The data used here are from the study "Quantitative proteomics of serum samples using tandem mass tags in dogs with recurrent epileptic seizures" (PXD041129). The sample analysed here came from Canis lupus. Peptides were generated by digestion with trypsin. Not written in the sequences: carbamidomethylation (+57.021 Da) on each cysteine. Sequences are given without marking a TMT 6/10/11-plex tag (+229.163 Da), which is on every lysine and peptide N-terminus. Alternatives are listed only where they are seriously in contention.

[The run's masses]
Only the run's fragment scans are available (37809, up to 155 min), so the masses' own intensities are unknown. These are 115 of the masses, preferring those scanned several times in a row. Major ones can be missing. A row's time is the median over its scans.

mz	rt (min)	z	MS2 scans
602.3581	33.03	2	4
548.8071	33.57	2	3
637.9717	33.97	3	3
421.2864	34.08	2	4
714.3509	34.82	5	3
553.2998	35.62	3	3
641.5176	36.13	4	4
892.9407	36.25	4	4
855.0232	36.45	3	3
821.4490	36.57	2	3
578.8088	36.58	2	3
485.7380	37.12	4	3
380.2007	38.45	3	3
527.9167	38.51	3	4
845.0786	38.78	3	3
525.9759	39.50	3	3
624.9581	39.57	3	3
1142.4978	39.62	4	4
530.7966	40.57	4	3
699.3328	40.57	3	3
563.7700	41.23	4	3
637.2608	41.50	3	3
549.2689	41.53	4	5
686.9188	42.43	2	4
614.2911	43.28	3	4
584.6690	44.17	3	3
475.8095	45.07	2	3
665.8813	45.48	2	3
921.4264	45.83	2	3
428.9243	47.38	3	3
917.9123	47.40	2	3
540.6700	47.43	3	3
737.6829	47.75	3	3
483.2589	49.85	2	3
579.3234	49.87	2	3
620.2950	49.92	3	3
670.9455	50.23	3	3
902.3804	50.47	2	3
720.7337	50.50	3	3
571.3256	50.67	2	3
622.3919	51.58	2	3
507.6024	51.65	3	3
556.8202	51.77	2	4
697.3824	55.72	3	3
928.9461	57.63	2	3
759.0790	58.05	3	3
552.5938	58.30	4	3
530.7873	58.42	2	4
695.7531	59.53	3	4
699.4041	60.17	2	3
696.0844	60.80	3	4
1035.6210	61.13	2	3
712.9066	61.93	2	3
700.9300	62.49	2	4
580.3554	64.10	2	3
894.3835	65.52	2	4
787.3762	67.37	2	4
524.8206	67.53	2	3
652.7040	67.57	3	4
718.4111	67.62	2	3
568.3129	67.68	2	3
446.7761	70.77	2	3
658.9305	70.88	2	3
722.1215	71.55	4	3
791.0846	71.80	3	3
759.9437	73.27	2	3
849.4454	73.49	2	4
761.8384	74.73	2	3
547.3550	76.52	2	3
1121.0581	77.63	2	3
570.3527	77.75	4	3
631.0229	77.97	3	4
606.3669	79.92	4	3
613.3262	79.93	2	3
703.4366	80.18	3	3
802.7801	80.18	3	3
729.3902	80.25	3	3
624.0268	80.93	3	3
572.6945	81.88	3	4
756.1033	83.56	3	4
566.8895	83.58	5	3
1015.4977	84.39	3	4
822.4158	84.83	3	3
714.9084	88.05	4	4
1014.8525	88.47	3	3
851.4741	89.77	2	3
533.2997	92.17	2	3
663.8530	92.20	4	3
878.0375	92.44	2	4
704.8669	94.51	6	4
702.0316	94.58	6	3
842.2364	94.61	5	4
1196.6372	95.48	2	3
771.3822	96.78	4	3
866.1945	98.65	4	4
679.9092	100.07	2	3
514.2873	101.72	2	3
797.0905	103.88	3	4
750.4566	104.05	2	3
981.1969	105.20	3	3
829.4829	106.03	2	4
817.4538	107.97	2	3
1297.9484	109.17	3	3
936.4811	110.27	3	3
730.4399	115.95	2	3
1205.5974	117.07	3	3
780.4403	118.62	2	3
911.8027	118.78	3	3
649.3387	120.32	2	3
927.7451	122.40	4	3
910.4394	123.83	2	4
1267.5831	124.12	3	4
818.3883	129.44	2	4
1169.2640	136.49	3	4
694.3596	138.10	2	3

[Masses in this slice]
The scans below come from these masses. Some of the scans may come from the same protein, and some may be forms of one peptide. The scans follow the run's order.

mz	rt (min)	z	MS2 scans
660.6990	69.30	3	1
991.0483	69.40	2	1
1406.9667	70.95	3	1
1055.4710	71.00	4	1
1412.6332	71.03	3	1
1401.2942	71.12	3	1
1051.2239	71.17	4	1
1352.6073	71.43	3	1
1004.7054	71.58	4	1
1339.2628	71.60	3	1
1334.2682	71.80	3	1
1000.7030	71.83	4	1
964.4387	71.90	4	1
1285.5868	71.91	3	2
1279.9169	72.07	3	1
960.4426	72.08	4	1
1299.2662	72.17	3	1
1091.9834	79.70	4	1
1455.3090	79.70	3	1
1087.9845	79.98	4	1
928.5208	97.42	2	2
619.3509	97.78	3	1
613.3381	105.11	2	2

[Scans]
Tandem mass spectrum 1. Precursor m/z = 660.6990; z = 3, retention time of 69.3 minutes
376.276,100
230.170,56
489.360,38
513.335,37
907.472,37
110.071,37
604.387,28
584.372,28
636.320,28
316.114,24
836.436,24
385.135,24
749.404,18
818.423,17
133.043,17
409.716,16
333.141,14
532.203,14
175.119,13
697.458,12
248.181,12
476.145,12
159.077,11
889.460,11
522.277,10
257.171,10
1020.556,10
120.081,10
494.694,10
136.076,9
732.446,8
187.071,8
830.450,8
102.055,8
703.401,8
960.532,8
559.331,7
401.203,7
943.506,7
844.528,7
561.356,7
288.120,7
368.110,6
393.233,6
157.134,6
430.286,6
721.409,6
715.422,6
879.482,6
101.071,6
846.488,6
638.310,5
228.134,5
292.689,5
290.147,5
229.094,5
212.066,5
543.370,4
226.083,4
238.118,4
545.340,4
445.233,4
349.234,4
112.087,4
Assignments:
- imm. Q, 101.071
- imm. E, 102.055
- imm. Y, 136.076
- internal-SA, 159.077
- internal-NL, 228.134
- internal-NN, 229.094
- intact tag, 230.170
- y1+, 376.276
- b1+, 393.233
- y2+, 489.360
- b2+, 522.277
- y3+, 604.387
- b3+, 636.320
- y4-NH3+, 715.422
- a4+, 721.409
- y4+, 732.446
- b4+, 749.404
- b5-H2O+, 818.423
- b5+, 836.436
- y5+, 846.488
- a6+, 879.482
- b6-H2O+, 889.460
- b6+, 907.472
- y6-NH3+, 943.506
- y6+, 960.532
- b7+, 1020.556
Matches:
1. YENLSAINNQDIK (prob. 99%)

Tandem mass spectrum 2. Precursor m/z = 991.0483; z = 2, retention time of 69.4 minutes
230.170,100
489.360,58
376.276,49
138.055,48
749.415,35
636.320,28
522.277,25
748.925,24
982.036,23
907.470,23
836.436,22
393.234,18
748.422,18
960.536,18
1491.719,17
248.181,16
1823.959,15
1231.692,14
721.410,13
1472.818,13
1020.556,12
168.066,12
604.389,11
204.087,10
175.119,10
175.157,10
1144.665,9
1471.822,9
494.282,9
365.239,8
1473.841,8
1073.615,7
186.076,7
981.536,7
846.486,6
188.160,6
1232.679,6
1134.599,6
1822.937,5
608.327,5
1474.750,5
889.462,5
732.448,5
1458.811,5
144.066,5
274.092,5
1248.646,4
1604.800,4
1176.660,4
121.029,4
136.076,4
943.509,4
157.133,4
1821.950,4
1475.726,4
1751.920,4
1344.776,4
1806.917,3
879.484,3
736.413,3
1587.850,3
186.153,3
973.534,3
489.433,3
Assignments:
- imm. Y, 136.076
- intact tag, 230.170
- a1+, 365.239
- y1+, 376.276
- b1+, 393.234
- y2+, 489.360
- a2+, 494.282
- b2+, 522.277
- y3+, 604.389
- a3+, 608.327
- b3+, 636.320
- a4+, 721.410
- y4+, 732.448
- b4+, 749.415
- b5+, 836.436
- y5+, 846.486
- a6+, 879.484
- b6-H2O+, 889.462
- b6+, 907.470
- y6-NH3+, 943.509
- y6+, 960.536
- precursor-H2O++, 981.536
- precursor-NH3++, 982.036
- b7+, 1020.556
- y7+, 1073.615
- b8+, 1134.599
- y8+, 1144.665
- y9+, 1231.692
- b9+, 1248.646
- y10+, 1344.776
- y11+, 1458.811
- b11+, 1491.719
- y12+, 1587.850
- b12+, 1604.800
Matches:
1. YENLSAINNQDIK isolated at M+1 (prob. 99%)

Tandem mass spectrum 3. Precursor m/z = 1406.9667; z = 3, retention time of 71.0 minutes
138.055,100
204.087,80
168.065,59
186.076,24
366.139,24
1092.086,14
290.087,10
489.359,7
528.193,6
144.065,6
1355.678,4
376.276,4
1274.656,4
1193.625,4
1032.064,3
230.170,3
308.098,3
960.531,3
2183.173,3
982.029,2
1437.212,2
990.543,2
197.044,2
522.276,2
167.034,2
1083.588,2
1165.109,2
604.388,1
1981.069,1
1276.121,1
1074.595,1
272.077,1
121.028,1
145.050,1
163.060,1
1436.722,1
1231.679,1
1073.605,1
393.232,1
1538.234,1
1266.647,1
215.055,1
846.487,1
Assignments:
- HexNAc fragment, 138.055
- HexNAc fragment, 144.065
- HexNAc-2H2O, 168.065
- HexNAc-H2O, 186.076
- HexNAc, 204.087
- intact tag, 230.170
- NeuGc-H2O, 290.087
- NeuGc, 308.098
- HexHexNAc, 366.139
- y1+, 376.276
- b1+, 393.232
- y2+, 489.359
- b2+, 522.276
- Hex2HexNAc, 528.193
- y3+, 604.388
- y5+, 846.487
- y6+, 960.531
- Y0++, 990.543
- y7+, 1073.605
- Y1++, 1092.086
- Y1+Fuc++, 1165.109
- Y2++, 1193.625
- y9+, 1231.679
- Y2+Fuc++, 1266.647
- Y3++, 1274.656
- Y4++, 1355.678
- Y1+, 2183.173
Matches:
1. YEN(HexNAc4Hex6Fuc1NeuGc1)LSAINNQDIK isolated at M+1 (prob. 90%)

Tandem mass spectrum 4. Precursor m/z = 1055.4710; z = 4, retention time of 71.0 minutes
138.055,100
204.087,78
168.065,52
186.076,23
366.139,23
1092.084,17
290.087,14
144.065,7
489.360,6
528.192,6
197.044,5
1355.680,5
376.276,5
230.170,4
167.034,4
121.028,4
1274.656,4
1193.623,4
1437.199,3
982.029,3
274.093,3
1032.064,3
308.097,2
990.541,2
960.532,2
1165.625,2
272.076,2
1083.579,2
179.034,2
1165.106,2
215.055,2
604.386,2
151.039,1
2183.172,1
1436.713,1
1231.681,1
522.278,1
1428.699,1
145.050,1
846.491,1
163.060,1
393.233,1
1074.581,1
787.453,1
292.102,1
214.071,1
Assignments:
- HexNAc fragment, 138.055
- HexNAc fragment, 144.065
- HexNAc-2H2O, 168.065
- HexNAc-H2O, 186.076
- HexNAc, 204.087
- intact tag, 230.170
- HexHexNAc, 366.139
- y1+, 376.276
- b1+, 393.233
- y2+, 489.360
- b2+, 522.278
- Hex2HexNAc, 528.192
- y3+, 604.386
- y5+, 846.491
- y6+, 960.532
- Y0++, 990.541
- Y1++, 1092.084
- Y1+Fuc++, 1165.106
- Y2++, 1193.623
- y9+, 1231.681
- Y3++, 1274.656
- Y4++, 1355.680
- Y5++, 1436.713
- Y1+, 2183.172
Matches:
1. YENLSAINNQDIK, glycosylated (about 2239 Da of glycan, composition uncertain) (prob. 90%)

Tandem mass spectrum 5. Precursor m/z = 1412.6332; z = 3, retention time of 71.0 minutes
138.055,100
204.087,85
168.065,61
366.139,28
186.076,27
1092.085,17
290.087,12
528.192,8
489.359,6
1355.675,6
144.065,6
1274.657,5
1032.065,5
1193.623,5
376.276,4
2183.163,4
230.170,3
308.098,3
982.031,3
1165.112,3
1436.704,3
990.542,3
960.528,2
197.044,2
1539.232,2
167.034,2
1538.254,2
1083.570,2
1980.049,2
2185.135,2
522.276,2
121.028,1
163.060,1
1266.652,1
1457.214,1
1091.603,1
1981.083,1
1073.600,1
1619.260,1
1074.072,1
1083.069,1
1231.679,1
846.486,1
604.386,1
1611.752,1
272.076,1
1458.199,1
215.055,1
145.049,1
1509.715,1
Assignments:
- HexNAc fragment, 138.055
- HexNAc fragment, 144.065
- HexNAc-2H2O, 168.065
- HexNAc-H2O, 186.076
- HexNAc, 204.087
- intact tag, 230.170
- NeuGc-H2O, 290.087
- NeuGc, 308.098
- HexHexNAc, 366.139
- y1+, 376.276
- y2+, 489.359
- b2+, 522.276
- Hex2HexNAc, 528.192
- y3+, 604.386
- y5+, 846.486
- y6+, 960.528
- Y0++, 990.542
- Y1++, 1092.085
- Y2++, 1193.623
- y9+, 1231.679
- Y3++, 1274.657
- Y4++, 1355.675
- Y5++, 1436.704
- Y1+, 2183.163
Matches:
1. YENLSAINNQDIK, glycosylated (about 2254 Da of glycan, composition uncertain), taking the precursor as the M+2 isotope peak (prob. 90%)

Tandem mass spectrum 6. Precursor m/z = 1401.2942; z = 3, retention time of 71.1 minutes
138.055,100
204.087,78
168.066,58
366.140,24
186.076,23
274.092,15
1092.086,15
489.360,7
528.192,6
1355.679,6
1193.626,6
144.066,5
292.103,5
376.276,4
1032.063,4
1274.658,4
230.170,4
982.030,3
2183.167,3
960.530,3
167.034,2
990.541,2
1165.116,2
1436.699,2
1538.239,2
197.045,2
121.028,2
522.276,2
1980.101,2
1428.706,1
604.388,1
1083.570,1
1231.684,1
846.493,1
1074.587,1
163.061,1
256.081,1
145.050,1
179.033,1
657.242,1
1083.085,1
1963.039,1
Assignments:
- HexNAc fragment, 138.055
- HexNAc fragment, 144.066
- HexNAc-2H2O, 168.066
- HexNAc-H2O, 186.076
- HexNAc, 204.087
- intact tag, 230.170
- NeuAc-H2O, 274.092
- NeuAc, 292.103
- HexHexNAc, 366.140
- y1+, 376.276
- y2+, 489.360
- b2+, 522.276
- Hex2HexNAc, 528.192
- y3+, 604.388
- HexHexNAcNeuAc, 657.242
- y5+, 846.493
- y6+, 960.530
- Y0++, 990.541
- Y1++, 1092.086
- Y1+Fuc++, 1165.116
- Y2++, 1193.626
- y9+, 1231.684
- Y3++, 1274.658
- Y4++, 1355.679
- Y5++, 1436.699
- Y1+, 2183.167
Matches:
1. YEN(HexNAc4Hex6Fuc1NeuAc1)LSAINNQDIK (prob. 90%)

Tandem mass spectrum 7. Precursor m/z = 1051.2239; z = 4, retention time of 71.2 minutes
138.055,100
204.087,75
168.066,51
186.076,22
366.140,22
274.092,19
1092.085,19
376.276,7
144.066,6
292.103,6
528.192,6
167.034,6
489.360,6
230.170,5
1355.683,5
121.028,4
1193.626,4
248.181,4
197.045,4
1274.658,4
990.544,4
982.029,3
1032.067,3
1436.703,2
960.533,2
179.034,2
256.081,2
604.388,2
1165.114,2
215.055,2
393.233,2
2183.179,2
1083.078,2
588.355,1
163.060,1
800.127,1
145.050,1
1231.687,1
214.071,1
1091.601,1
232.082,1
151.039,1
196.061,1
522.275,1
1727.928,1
Assignments:
- HexNAc fragment, 138.055
- HexNAc fragment, 144.066
- HexNAc-2H2O, 168.066
- HexNAc-H2O, 186.076
- HexNAc, 204.087
- intact tag, 230.170
- NeuAc-H2O, 274.092
- NeuAc, 292.103
- HexHexNAc, 366.140
- y1+, 376.276
- b1+, 393.233
- y2+, 489.360
- b2+, 522.275
- Hex2HexNAc, 528.192
- y3+, 604.388
- y6+, 960.533
- Y0++, 990.544
- Y1++, 1092.085
- Y1+Fuc++, 1165.114
- Y2++, 1193.626
- y9+, 1231.687
- Y3++, 1274.658
- Y4++, 1355.683
- Y5++, 1436.703
- Y1+, 2183.179
Matches:
1. YEN(HexNAc4Hex6Fuc1NeuAc1)LSAINNQDIK (prob. 90%)

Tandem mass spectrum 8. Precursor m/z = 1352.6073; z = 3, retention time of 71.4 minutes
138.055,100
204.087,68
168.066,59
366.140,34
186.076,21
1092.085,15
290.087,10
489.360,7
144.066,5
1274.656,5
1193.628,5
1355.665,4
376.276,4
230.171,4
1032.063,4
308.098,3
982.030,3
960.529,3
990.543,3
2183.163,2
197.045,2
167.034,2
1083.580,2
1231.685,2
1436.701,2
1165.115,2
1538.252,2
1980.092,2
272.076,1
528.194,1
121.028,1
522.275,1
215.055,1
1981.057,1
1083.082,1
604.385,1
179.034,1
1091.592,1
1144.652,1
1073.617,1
Assignments:
- HexNAc fragment, 138.055
- HexNAc fragment, 144.066
- HexNAc-2H2O, 168.066
- HexNAc-H2O, 186.076
- HexNAc, 204.087
- intact tag, 230.171
- NeuGc-H2O, 290.087
- NeuGc, 308.098
- HexHexNAc, 366.140
- y1+, 376.276
- y2+, 489.360
- b2+, 522.275
- Hex2HexNAc, 528.194
- y3+, 604.385
- y6+, 960.529
- Y0++, 990.543
- y7+, 1073.617
- Y1++, 1092.085
- y8+, 1144.652
- Y1+Fuc++, 1165.115
- Y2++, 1193.628
- y9+, 1231.685
- Y3++, 1274.656
- Y4++, 1355.665
- Y5++, 1436.701
- Y0+, 1980.092
- Y1+, 2183.163
Matches:
1. YEN(HexNAc4Hex5Fuc1NeuGc1)LSAINNQDIK (prob. 90%)

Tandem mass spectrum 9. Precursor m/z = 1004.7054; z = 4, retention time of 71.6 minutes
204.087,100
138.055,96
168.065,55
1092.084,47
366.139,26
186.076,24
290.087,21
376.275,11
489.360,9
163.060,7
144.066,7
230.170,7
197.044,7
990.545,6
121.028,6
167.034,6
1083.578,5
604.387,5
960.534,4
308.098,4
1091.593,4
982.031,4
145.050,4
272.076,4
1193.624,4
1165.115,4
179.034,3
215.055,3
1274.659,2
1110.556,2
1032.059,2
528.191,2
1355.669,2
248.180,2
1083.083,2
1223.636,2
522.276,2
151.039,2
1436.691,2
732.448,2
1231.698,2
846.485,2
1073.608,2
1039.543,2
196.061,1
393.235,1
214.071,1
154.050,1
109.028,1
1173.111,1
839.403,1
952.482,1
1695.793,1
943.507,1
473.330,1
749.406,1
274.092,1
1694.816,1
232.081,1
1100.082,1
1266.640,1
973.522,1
Assignments:
- HexNAc fragment, 138.055
- HexNAc fragment, 144.066
- HexNAc-2H2O, 168.065
- HexNAc-H2O, 186.076
- HexNAc, 204.087
- intact tag, 230.170
- NeuGc-H2O, 290.087
- NeuGc, 308.098
- HexHexNAc, 366.139
- y1+, 376.275
- b1+, 393.235
- y2+, 489.360
- b2+, 522.276
- Hex2HexNAc, 528.191
- y3+, 604.387
- y4+, 732.448
- b4+, 749.406
- y5+, 846.485
- y6-NH3+, 943.507
- y6+, 960.534
- Y0++, 990.545
- y7+, 1073.608
- Y1++, 1092.084
- Y1+Fuc++, 1165.115
- Y2++, 1193.624
- y9+, 1231.698
- Y2+Fuc++, 1266.640
- Y3++, 1274.659
- Y4++, 1355.669
- Y5++, 1436.691
Matches:
1. YEN(HexNAc3Hex6Fuc1NeuGc1)LSAINNQDIK isolated at M+1 (prob. 90%)

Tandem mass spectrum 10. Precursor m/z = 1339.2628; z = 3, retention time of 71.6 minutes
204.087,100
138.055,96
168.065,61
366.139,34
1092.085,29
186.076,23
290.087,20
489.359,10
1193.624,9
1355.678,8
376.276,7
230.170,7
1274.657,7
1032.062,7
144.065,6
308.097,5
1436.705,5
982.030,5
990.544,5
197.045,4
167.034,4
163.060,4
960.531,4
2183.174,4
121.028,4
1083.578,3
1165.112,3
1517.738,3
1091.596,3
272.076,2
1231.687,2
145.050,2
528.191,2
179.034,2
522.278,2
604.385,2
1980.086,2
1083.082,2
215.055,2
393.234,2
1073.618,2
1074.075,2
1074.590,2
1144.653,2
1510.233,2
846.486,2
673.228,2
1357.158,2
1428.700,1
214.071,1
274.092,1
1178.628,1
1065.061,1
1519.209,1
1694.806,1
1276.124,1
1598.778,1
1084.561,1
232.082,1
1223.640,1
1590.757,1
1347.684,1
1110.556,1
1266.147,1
Assignments:
- HexNAc fragment, 138.055
- HexNAc fragment, 144.065
- HexNAc-2H2O, 168.065
- HexNAc-H2O, 186.076
- HexNAc, 204.087
- intact tag, 230.170
- NeuGc-H2O, 290.087
- NeuGc, 308.097
- HexHexNAc, 366.139
- y1+, 376.276
- b1+, 393.234
- y2+, 489.359
- b2+, 522.278
- Hex2HexNAc, 528.191
- y3+, 604.385
- y5+, 846.486
- y6+, 960.531
- Y0++, 990.544
- y7+, 1073.618
- Y1++, 1092.085
- y8+, 1144.653
- Y1+Fuc++, 1165.112
- Y2++, 1193.624
- y9+, 1231.687
- Y3++, 1274.657
- Y4++, 1355.678
- Y5++, 1436.705
- Y0+, 1980.086
- Y1+, 2183.174
Matches:
1. YEN(HexNAc3Hex6Fuc1NeuGc1)LSAINNQDIK isolated at M+1 (prob. 90%)

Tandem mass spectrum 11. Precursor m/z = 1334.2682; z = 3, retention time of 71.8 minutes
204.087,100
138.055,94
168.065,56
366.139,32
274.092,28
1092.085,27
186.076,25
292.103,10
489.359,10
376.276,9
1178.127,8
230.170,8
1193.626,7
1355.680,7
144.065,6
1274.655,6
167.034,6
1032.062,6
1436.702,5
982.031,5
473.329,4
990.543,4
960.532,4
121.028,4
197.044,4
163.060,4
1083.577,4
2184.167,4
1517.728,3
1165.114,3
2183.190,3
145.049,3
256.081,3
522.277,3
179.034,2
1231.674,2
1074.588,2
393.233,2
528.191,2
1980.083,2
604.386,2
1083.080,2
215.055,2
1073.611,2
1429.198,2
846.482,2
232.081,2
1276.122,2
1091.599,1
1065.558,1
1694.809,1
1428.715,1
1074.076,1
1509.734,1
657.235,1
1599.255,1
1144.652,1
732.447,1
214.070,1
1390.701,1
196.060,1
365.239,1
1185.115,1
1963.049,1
Assignments:
- HexNAc fragment, 138.055
- HexNAc fragment, 144.065
- HexNAc-2H2O, 168.065
- HexNAc-H2O, 186.076
- HexNAc, 204.087
- intact tag, 230.170
- NeuAc-H2O, 274.092
- NeuAc, 292.103
- a1+, 365.239
- HexHexNAc, 366.139
- y1+, 376.276
- b1+, 393.233
- y2+, 489.359
- b2+, 522.277
- Hex2HexNAc, 528.191
- y3+, 604.386
- HexHexNAcNeuAc, 657.235
- y4+, 732.447
- y5+, 846.482
- y6+, 960.532
- Y0++, 990.543
- y7+, 1073.611
- Y1++, 1092.085
- y8+, 1144.652
- Y1+Fuc++, 1165.114
- Y2++, 1193.626
- y9+, 1231.674
- Y3++, 1274.655
- Y4++, 1355.680
- Y5++, 1436.702
- Y0+, 1980.083
Matches:
1. YEN(HexNAc3Hex6Fuc1NeuAc1)LSAINNQDIK isolated at M+2 (prob. 90%)

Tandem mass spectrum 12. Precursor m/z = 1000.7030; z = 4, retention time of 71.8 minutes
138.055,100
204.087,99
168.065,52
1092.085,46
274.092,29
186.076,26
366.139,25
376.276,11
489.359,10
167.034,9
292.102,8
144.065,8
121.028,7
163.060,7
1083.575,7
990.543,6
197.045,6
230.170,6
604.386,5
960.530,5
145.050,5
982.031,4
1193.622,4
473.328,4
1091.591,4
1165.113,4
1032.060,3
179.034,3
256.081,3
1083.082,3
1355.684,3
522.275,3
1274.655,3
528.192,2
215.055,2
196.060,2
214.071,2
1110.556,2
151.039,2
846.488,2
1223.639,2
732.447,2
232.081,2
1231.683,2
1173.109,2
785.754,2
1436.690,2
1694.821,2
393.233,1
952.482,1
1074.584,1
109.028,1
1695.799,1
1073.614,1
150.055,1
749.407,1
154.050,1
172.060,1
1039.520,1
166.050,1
Assignments:
- HexNAc fragment, 138.055
- HexNAc fragment, 144.065
- HexNAc-2H2O, 168.065
- HexNAc-H2O, 186.076
- HexNAc, 204.087
- intact tag, 230.170
- NeuAc-H2O, 274.092
- NeuAc, 292.102
- HexHexNAc, 366.139
- y1+, 376.276
- b1+, 393.233
- y2+, 489.359
- b2+, 522.275
- Hex2HexNAc, 528.192
- y3+, 604.386
- y4+, 732.447
- b4+, 749.407
- y5+, 846.488
- y6+, 960.530
- Y0++, 990.543
- y7+, 1073.614
- Y1++, 1092.085
- Y1+Fuc++, 1165.113
- Y2++, 1193.622
- y9+, 1231.683
- Y3++, 1274.655
- Y4++, 1355.684
- Y5++, 1436.690
Matches:
1. YEN(HexNAc3Hex6Fuc1NeuAc1)LSAINNQDIK isolated at M+1 (prob. 90%)

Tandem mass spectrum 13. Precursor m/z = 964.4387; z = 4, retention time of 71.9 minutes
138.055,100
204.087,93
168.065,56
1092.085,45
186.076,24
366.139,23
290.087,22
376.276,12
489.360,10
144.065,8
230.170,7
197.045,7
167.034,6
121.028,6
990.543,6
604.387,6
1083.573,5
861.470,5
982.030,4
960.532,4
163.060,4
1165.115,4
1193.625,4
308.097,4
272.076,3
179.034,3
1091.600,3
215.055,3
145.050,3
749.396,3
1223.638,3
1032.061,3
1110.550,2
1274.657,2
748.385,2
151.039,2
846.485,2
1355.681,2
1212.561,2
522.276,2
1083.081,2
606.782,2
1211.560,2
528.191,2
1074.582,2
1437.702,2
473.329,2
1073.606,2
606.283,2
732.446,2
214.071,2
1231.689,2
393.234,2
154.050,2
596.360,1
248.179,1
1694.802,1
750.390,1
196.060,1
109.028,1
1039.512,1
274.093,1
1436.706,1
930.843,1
Assignments:
- HexNAc fragment, 138.055
- HexNAc fragment, 144.065
- HexNAc-2H2O, 168.065
- HexNAc-H2O, 186.076
- HexNAc, 204.087
- intact tag, 230.170
- NeuGc-H2O, 290.087
- NeuGc, 308.097
- HexHexNAc, 366.139
- y1+, 376.276
- b1+, 393.234
- y2+, 489.360
- b2+, 522.276
- Hex2HexNAc, 528.191
- y3+, 604.387
- y4+, 732.446
- y5+, 846.485
- y6+, 960.532
- Y0++, 990.543
- y7+, 1073.606
- Y1++, 1092.085
- Y1+Fuc++, 1165.115
- Y2++, 1193.625
- y9+, 1231.689
- Y3++, 1274.657
- Y4++, 1355.681
- Y5++, 1436.706
Matches:
1. YEN(HexNAc3Hex5Fuc1NeuGc1)LSAINNQDIK isolated at M+2 (prob. 90%)

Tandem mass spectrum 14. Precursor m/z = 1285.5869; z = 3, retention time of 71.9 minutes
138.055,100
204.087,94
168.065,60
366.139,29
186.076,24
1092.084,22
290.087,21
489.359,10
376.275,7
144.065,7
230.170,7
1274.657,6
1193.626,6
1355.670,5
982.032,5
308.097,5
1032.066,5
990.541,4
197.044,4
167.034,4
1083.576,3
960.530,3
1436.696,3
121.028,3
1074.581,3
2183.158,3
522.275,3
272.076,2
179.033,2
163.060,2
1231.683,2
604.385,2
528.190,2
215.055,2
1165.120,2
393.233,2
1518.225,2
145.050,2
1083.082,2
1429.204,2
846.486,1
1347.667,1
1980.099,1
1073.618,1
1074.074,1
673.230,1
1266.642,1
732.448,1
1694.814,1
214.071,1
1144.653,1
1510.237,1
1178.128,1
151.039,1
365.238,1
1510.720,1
Assignments:
- HexNAc fragment, 138.055
- HexNAc fragment, 144.065
- HexNAc-2H2O, 168.065
- HexNAc-H2O, 186.076
- HexNAc, 204.087
- intact tag, 230.170
- NeuGc-H2O, 290.087
- NeuGc, 308.097
- a1+, 365.238
- HexHexNAc, 366.139
- y1+, 376.275
- b1+, 393.233
- y2+, 489.359
- b2+, 522.275
- Hex2HexNAc, 528.190
- y3+, 604.385
- y4+, 732.448
- y5+, 846.486
- y6+, 960.530
- Y0++, 990.541
- y7+, 1073.618
- Y1++, 1092.084
- y8+, 1144.653
- Y1+Fuc++, 1165.120
- Y2++, 1193.626
- y9+, 1231.683
- Y2+Fuc++, 1266.642
- Y3++, 1274.657
- Y4++, 1355.670
- Y5++, 1436.696
- Y1+, 2183.158
Matches:
1. YEN(HexNAc3Hex5Fuc1NeuGc1)LSAINNQDIK isolated at M+2 (prob. 90%)

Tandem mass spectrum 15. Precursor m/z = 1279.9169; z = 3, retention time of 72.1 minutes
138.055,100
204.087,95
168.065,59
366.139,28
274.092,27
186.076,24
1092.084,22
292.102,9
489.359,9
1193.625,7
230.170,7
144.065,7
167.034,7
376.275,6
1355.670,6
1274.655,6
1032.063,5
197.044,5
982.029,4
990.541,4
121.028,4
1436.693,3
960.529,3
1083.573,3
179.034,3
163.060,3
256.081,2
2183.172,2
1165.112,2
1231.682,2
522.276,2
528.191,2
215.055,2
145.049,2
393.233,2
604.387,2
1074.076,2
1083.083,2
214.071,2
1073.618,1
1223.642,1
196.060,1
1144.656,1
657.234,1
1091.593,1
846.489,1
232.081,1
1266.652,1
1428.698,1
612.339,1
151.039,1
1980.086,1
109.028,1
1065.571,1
Assignments:
- HexNAc fragment, 138.055
- HexNAc fragment, 144.065
- HexNAc-2H2O, 168.065
- HexNAc-H2O, 186.076
- HexNAc, 204.087
- intact tag, 230.170
- NeuAc-H2O, 274.092
- NeuAc, 292.102
- HexHexNAc, 366.139
- y1+, 376.275
- b1+, 393.233
- y2+, 489.359
- b2+, 522.276
- Hex2HexNAc, 528.191
- y3+, 604.387
- HexHexNAcNeuAc, 657.234
- y5+, 846.489
- y6+, 960.529
- Y0++, 990.541
- y7+, 1073.618
- Y1++, 1092.084
- y8+, 1144.656
- Y1+Fuc++, 1165.112
- Y2++, 1193.625
- y9+, 1231.682
- Y2+Fuc++, 1266.652
- Y3++, 1274.655
- Y4++, 1355.670
- Y5++, 1436.693
- Y0+, 1980.086
- Y1+, 2183.172
Matches:
1. YEN(HexNAc3Hex5Fuc1NeuAc1)LSAINNQDIK isolated at M+1 (prob. 90%)

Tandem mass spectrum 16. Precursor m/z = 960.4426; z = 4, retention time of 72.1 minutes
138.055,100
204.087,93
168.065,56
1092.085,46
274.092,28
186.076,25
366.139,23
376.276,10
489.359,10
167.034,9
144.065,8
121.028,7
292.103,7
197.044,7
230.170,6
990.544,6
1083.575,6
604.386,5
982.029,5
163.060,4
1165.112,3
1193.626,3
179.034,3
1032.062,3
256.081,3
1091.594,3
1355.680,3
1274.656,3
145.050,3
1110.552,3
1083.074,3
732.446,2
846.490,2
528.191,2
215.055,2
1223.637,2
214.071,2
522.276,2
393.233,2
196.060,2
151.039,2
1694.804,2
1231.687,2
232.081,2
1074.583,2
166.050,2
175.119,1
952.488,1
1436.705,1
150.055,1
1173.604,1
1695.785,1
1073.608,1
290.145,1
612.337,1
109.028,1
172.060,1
Assignments:
- HexNAc fragment, 138.055
- HexNAc fragment, 144.065
- HexNAc-2H2O, 168.065
- HexNAc-H2O, 186.076
- HexNAc, 204.087
- intact tag, 230.170
- NeuAc-H2O, 274.092
- NeuAc, 292.103
- HexHexNAc, 366.139
- y1+, 376.276
- b1+, 393.233
- y2+, 489.359
- b2+, 522.276
- Hex2HexNAc, 528.191
- y3+, 604.386
- y4+, 732.446
- y5+, 846.490
- Y0++, 990.544
- y7+, 1073.608
- Y1++, 1092.085
- Y1+Fuc++, 1165.112
- Y2++, 1193.626
- y9+, 1231.687
- Y3++, 1274.656
- Y4++, 1355.680
- Y5++, 1436.705
Matches:
1. YEN(HexNAc3Hex5Fuc1NeuAc1)LSAINNQDIK isolated at M+2 (prob. 90%)

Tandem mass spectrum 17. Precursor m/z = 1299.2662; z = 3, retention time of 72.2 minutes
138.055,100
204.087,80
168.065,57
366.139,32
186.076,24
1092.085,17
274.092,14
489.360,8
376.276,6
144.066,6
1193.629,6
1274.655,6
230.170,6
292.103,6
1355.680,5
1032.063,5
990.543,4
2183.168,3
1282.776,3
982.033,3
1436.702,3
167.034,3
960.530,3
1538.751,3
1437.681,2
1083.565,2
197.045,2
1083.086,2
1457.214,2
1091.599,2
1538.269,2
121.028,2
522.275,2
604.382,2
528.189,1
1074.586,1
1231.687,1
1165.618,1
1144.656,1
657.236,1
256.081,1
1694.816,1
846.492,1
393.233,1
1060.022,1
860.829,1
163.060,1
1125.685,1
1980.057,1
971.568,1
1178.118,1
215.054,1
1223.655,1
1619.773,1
Assignments:
- HexNAc fragment, 138.055
- HexNAc fragment, 144.066
- HexNAc-2H2O, 168.065
- HexNAc-H2O, 186.076
- HexNAc, 204.087
- intact tag, 230.170
- NeuAc-H2O, 274.092
- NeuAc, 292.103
- HexHexNAc, 366.139
- y1+, 376.276
- b1+, 393.233
- y2+, 489.360
- b2+, 522.275
- Hex2HexNAc, 528.189
- y3+, 604.382
- HexHexNAcNeuAc, 657.236
- y5+, 846.492
- y6+, 960.530
- Y0++, 990.543
- Y1++, 1092.085
- y8+, 1144.656
- Y2++, 1193.629
- y9+, 1231.687
- Y3++, 1274.655
- Y4++, 1355.680
- Y5++, 1436.702
- Y1+, 2183.168
Matches:
1. YEN(HexNAc4Hex5NeuAc1)LSAINNQDIK isolated at M+2 (prob. 90%)

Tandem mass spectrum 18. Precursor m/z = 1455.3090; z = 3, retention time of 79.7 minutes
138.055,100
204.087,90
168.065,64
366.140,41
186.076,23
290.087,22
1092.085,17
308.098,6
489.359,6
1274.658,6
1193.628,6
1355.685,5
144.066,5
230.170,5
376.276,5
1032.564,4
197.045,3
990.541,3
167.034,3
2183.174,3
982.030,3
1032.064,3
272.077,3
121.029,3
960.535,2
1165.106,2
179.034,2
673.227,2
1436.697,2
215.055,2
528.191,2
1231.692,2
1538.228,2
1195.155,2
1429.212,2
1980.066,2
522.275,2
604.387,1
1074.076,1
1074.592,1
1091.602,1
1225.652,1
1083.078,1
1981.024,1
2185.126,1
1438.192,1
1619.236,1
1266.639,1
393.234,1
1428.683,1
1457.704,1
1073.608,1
Assignments:
- HexNAc fragment, 138.055
- HexNAc fragment, 144.066
- HexNAc-2H2O, 168.065
- HexNAc-H2O, 186.076
- HexNAc, 204.087
- intact tag, 230.170
- NeuGc-H2O, 290.087
- NeuGc, 308.098
- HexHexNAc, 366.140
- y1+, 376.276
- b1+, 393.234
- y2+, 489.359
- b2+, 522.275
- Hex2HexNAc, 528.191
- y3+, 604.387
- y6+, 960.535
- Y0++, 990.541
- y7+, 1073.608
- Y1++, 1092.085
- Y1+Fuc++, 1165.106
- Y2++, 1193.628
- y9+, 1231.692
- Y3++, 1274.658
- Y4++, 1355.685
- Y5++, 1436.697
- Y0+, 1980.066
- Y1+, 2183.174
Matches:
1. YEN(HexNAc4Hex5Fuc1NeuGc2)LSAINNQDIK isolated at M+1 (prob. 90%)

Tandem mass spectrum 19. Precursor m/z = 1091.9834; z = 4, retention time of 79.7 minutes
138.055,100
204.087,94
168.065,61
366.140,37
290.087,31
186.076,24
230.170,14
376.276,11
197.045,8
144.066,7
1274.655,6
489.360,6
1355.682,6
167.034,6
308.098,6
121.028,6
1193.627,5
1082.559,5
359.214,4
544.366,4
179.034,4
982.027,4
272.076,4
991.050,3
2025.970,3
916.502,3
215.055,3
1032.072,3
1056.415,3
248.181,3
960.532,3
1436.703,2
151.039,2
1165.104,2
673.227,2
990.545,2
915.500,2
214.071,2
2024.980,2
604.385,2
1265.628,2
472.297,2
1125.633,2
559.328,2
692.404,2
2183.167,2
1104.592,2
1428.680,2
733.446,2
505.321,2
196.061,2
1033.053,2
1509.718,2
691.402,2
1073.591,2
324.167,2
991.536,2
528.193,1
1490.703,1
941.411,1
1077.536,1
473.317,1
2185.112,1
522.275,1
Assignments:
- HexNAc fragment, 138.055
- HexNAc fragment, 144.066
- HexNAc-2H2O, 168.065
- HexNAc-H2O, 186.076
- HexNAc, 204.087
- intact tag, 230.170
- NeuGc-H2O, 290.087
- NeuGc, 308.098
- HexHexNAc, 366.140
- y1+, 376.276
- y2+, 489.360
- b2+, 522.275
- Hex2HexNAc, 528.193
- y3+, 604.385
- y6+, 960.532
- Y0++, 990.545
- Y0++ isotope, 991.050
- Y1+Fuc++, 1165.104
- Y2++, 1193.627
- Y3++, 1274.655
- Y4++, 1355.682
- Y5++, 1436.703
- Y1+, 2183.167
Matches:
1. YEN(HexNAc4Hex5Fuc1NeuGc2)LSAINNQDIK isolated at M+2 (prob. 90%)

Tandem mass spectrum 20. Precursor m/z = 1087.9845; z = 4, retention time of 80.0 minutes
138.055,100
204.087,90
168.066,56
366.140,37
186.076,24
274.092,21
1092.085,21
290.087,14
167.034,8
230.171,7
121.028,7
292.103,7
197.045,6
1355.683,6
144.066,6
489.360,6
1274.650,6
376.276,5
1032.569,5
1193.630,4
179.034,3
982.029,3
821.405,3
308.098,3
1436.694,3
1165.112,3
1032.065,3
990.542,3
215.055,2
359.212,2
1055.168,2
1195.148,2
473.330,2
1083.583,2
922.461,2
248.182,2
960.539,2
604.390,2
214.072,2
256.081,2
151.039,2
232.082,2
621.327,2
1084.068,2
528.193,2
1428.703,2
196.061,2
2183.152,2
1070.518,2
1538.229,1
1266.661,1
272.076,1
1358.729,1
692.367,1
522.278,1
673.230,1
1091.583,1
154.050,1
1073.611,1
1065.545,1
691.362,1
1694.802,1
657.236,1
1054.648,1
Assignments:
- HexNAc fragment, 138.055
- HexNAc fragment, 144.066
- HexNAc-2H2O, 168.066
- HexNAc-H2O, 186.076
- HexNAc, 204.087
- intact tag, 230.171
- NeuAc-H2O, 274.092
- NeuGc-H2O, 290.087
- NeuAc, 292.103
- NeuGc, 308.098
- HexHexNAc, 366.140
- y1+, 376.276
- y2+, 489.360
- b2+, 522.278
- Hex2HexNAc, 528.193
- y3+, 604.390
- HexHexNAcNeuAc, 657.236
- y6+, 960.539
- Y0++, 990.542
- y7+, 1073.611
- Y1++, 1092.085
- Y1+Fuc++, 1165.112
- Y2++, 1193.630
- Y2+Fuc++, 1266.661
- Y3++, 1274.650
- Y4++, 1355.683
- Y5++, 1436.694
- Y1+, 2183.152
Matches:
1. YEN(HexNAc4Hex5Fuc1NeuAc1NeuGc1)LSAINNQDIK isolated at M+2 (prob. 90%)

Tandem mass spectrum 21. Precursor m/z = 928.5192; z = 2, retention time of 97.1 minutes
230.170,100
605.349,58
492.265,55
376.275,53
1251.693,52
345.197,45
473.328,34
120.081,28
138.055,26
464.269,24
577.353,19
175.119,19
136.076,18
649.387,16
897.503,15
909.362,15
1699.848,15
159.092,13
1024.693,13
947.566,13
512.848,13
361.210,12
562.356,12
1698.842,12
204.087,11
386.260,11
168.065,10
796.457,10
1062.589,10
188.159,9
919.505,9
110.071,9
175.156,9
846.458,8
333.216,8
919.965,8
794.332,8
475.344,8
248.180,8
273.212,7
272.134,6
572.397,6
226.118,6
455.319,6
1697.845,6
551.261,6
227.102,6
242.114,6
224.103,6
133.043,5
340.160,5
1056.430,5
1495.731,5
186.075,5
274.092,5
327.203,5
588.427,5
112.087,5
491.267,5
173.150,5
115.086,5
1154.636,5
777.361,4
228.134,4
Assignments:
- imm. F, 120.081
- imm. W, 159.092
- internal-PGS-H2O, 224.103
- intact tag, 230.170
- internal-PGS, 242.114
- b1+, 345.197
- y1+, 376.275
- a2+, 464.269
- b2+, 492.265
- y2+, 562.356
- a3+, 577.353
- b3+, 605.349
- y3+, 649.387
- y4+, 796.457
- b6+, 846.458
- y5+, 897.503
- y8+, 1154.636
- y9+, 1251.693
Matches:
1. DFLPGSITFSWK (prob. 99%)
Likely interfering peptide: MSCADDFLSVVLNR (2+), giving y1+ 175.119, b5+ 794.332, b6+ 909.362, y8+ 947.566, b7+ 1056.430, y9+ 1062.589

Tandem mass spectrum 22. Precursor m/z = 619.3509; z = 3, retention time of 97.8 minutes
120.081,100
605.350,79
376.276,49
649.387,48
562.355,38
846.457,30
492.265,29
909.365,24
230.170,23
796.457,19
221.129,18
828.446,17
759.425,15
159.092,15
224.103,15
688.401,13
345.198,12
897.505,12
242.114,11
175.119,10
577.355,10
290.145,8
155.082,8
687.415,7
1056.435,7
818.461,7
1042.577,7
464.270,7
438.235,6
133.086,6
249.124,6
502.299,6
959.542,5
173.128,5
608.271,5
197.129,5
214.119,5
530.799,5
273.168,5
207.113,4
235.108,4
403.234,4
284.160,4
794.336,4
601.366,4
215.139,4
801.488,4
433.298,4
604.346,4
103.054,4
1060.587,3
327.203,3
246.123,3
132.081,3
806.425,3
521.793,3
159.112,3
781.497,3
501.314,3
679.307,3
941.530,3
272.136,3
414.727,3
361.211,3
The same neutral mass as scan 21, in a different charge state. Recurring here: that scan's b2+, b3+, b6+, y1+, y2+, y3+, y4+ and y5+.
Assignments:
- imm. F, 120.081
- internal-PG, 155.082
- imm. W, 159.092
- internal-IT-H2O, 197.129
- internal-FS-CO, 207.113
- internal-IT, 215.139
- internal-TF-CO, 221.129
- internal-PGS-H2O, 224.103
- intact tag, 230.170
- internal-FS, 235.108
- internal-PGS, 242.114
- internal-TF, 249.124
- y2-NH3++, 273.168
- b1+, 345.198
- y1+, 376.276
- a2+, 464.270
- b2+, 492.265
- y2+, 562.355
- a3+, 577.355
- b3+, 605.350
- y3+, 649.387
- b5+, 759.425
- y4+, 796.457
- a6+, 818.461
- b6-H2O+, 828.446
- b6+, 846.457
- y5+, 897.505
- b7-H2O+, 941.530
- b7+, 959.542
- b8-H2O+, 1042.577
- b8+, 1060.587
Matches:
1. DFLPGSITFSWK (prob. 99%)
Likely interfering peptide: MSCADDFLSVVLNR (3+), giving y1+ 175.119, y4+ 501.314, b3+ 608.271, b4+ 679.307, y6+ 687.415, b5+ 794.336, b6+ 909.365, b7+ 1056.435

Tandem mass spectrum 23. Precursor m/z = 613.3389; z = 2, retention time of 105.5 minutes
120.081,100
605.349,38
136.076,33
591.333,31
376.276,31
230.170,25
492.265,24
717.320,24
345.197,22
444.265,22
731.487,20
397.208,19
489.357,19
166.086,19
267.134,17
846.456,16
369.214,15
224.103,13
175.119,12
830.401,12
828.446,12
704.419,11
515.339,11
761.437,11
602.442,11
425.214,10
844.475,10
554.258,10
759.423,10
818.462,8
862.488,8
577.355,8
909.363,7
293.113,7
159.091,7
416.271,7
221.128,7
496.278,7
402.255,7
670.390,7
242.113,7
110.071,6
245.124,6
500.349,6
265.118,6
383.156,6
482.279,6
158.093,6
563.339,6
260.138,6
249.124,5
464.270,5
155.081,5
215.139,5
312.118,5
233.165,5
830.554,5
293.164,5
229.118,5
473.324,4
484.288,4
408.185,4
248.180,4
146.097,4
Relative to scan 21, this peptide measures about 630.36 Da lighter. Recurring here: scan 21's b1+, b2+, b3+ and b6+.
Assignments:
- imm. F, 120.081
- y1+, 166.086
- internal-PGS-H2O, 224.103
- intact tag, 230.170
- internal-PGS, 242.113
- y2-H2O+, 249.124
- y2+, 267.134
- b1+, 345.197
- a2+, 464.270
- b2+, 492.265
- a3+, 577.355
- b3+, 605.349
- b5+, 759.423
- a6+, 818.462
- b6-H2O+, 828.446
- b6+, 846.456
Matches:
1. DFLPGSITF (prob. 99%)

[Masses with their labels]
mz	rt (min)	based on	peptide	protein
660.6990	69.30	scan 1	YENLSAINNQDIK	Ig-like domain-containing protein (A0A8C0Q5S7)
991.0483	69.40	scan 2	YENLSAINNQDIK isolated at M+1	Ig-like domain-containing protein (A0A8C0Q5S7)
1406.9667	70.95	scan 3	YEN(HexNAc4Hex6Fuc1NeuGc1)LSAINNQDIK isolated at M+1	Ig-like domain-containing protein (A0A8C0Q5S7)
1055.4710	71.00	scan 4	YENLSAINNQDIK with an N-glycan of about 2239 Da, composition not settled	Ig-like domain-containing protein (A0A8C0Q5S7)
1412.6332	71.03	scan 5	YENLSAINNQDIK plus an N-glycan near 2254 Da; its composition is open, taking the precursor as the M+2 isotope peak	Ig-like domain-containing protein (A0A8C0Q5S7)
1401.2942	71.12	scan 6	YEN(HexNAc4Hex6Fuc1NeuAc1)LSAINNQDIK	Ig-like domain-containing protein (A0A8C0Q5S7)
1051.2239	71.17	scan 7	YEN(HexNAc4Hex6Fuc1NeuAc1)LSAINNQDIK	Ig-like domain-containing protein (A0A8C0Q5S7)
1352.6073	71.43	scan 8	YEN(HexNAc4Hex5Fuc1NeuGc1)LSAINNQDIK	Ig-like domain-containing protein (A0A8C0Q5S7)
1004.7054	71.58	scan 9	YEN(HexNAc3Hex6Fuc1NeuGc1)LSAINNQDIK isolated at M+1	Ig-like domain-containing protein (A0A8C0Q5S7)
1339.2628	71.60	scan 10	YEN(HexNAc3Hex6Fuc1NeuGc1)LSAINNQDIK isolated at M+1	Ig-like domain-containing protein (A0A8C0Q5S7)
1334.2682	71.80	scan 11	YEN(HexNAc3Hex6Fuc1NeuAc1)LSAINNQDIK isolated at M+2	Ig-like domain-containing protein (A0A8C0Q5S7)
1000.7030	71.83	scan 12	YEN(HexNAc3Hex6Fuc1NeuAc1)LSAINNQDIK isolated at M+1	Ig-like domain-containing protein (A0A8C0Q5S7)
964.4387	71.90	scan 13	YEN(HexNAc3Hex5Fuc1NeuGc1)LSAINNQDIK isolated at M+2	Ig-like domain-containing protein (A0A8C0Q5S7)
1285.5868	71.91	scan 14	YEN(HexNAc3Hex5Fuc1NeuGc1)LSAINNQDIK isolated at M+2	Ig-like domain-containing protein (A0A8C0Q5S7)
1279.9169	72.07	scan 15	YEN(HexNAc3Hex5Fuc1NeuAc1)LSAINNQDIK isolated at M+1	Ig-like domain-containing protein (A0A8C0Q5S7)
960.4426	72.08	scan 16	YEN(HexNAc3Hex5Fuc1NeuAc1)LSAINNQDIK isolated at M+2	Ig-like domain-containing protein (A0A8C0Q5S7)
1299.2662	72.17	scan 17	YEN(HexNAc4Hex5NeuAc1)LSAINNQDIK isolated at M+2	Ig-like domain-containing protein (A0A8C0Q5S7)
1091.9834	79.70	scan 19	YEN(HexNAc4Hex5Fuc1NeuGc2)LSAINNQDIK isolated at M+2	Ig-like domain-containing protein (A0A8C0Q5S7)
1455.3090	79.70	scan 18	YEN(HexNAc4Hex5Fuc1NeuGc2)LSAINNQDIK isolated at M+1	Ig-like domain-containing protein (A0A8C0Q5S7)
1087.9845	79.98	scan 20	YEN(HexNAc4Hex5Fuc1NeuAc1NeuGc1)LSAINNQDIK isolated at M+2	Ig-like domain-containing protein (A0A8C0Q5S7)
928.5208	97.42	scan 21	DFLPGSITFSWK	Ig-like domain-containing protein (A0A8C0Q5S7)
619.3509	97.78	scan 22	DFLPGSITFSWK	Ig-like domain-containing protein (A0A8C0Q5S7)
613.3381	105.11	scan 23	DFLPGSITF	Ig-like domain-containing protein (A0A8C0Q5S7)

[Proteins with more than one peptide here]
- Scans 1, 2, 3, 4, 5, 6, 7, 8, 9, 10, 11, 12, 13, 14, 15, 16, 17, 18, 19, 20, 21, 22 and 23: 3 peptides of Ig-like domain-containing protein (A0A8C0Q5S7). These scans cover residues 7-31 of its 485 residues.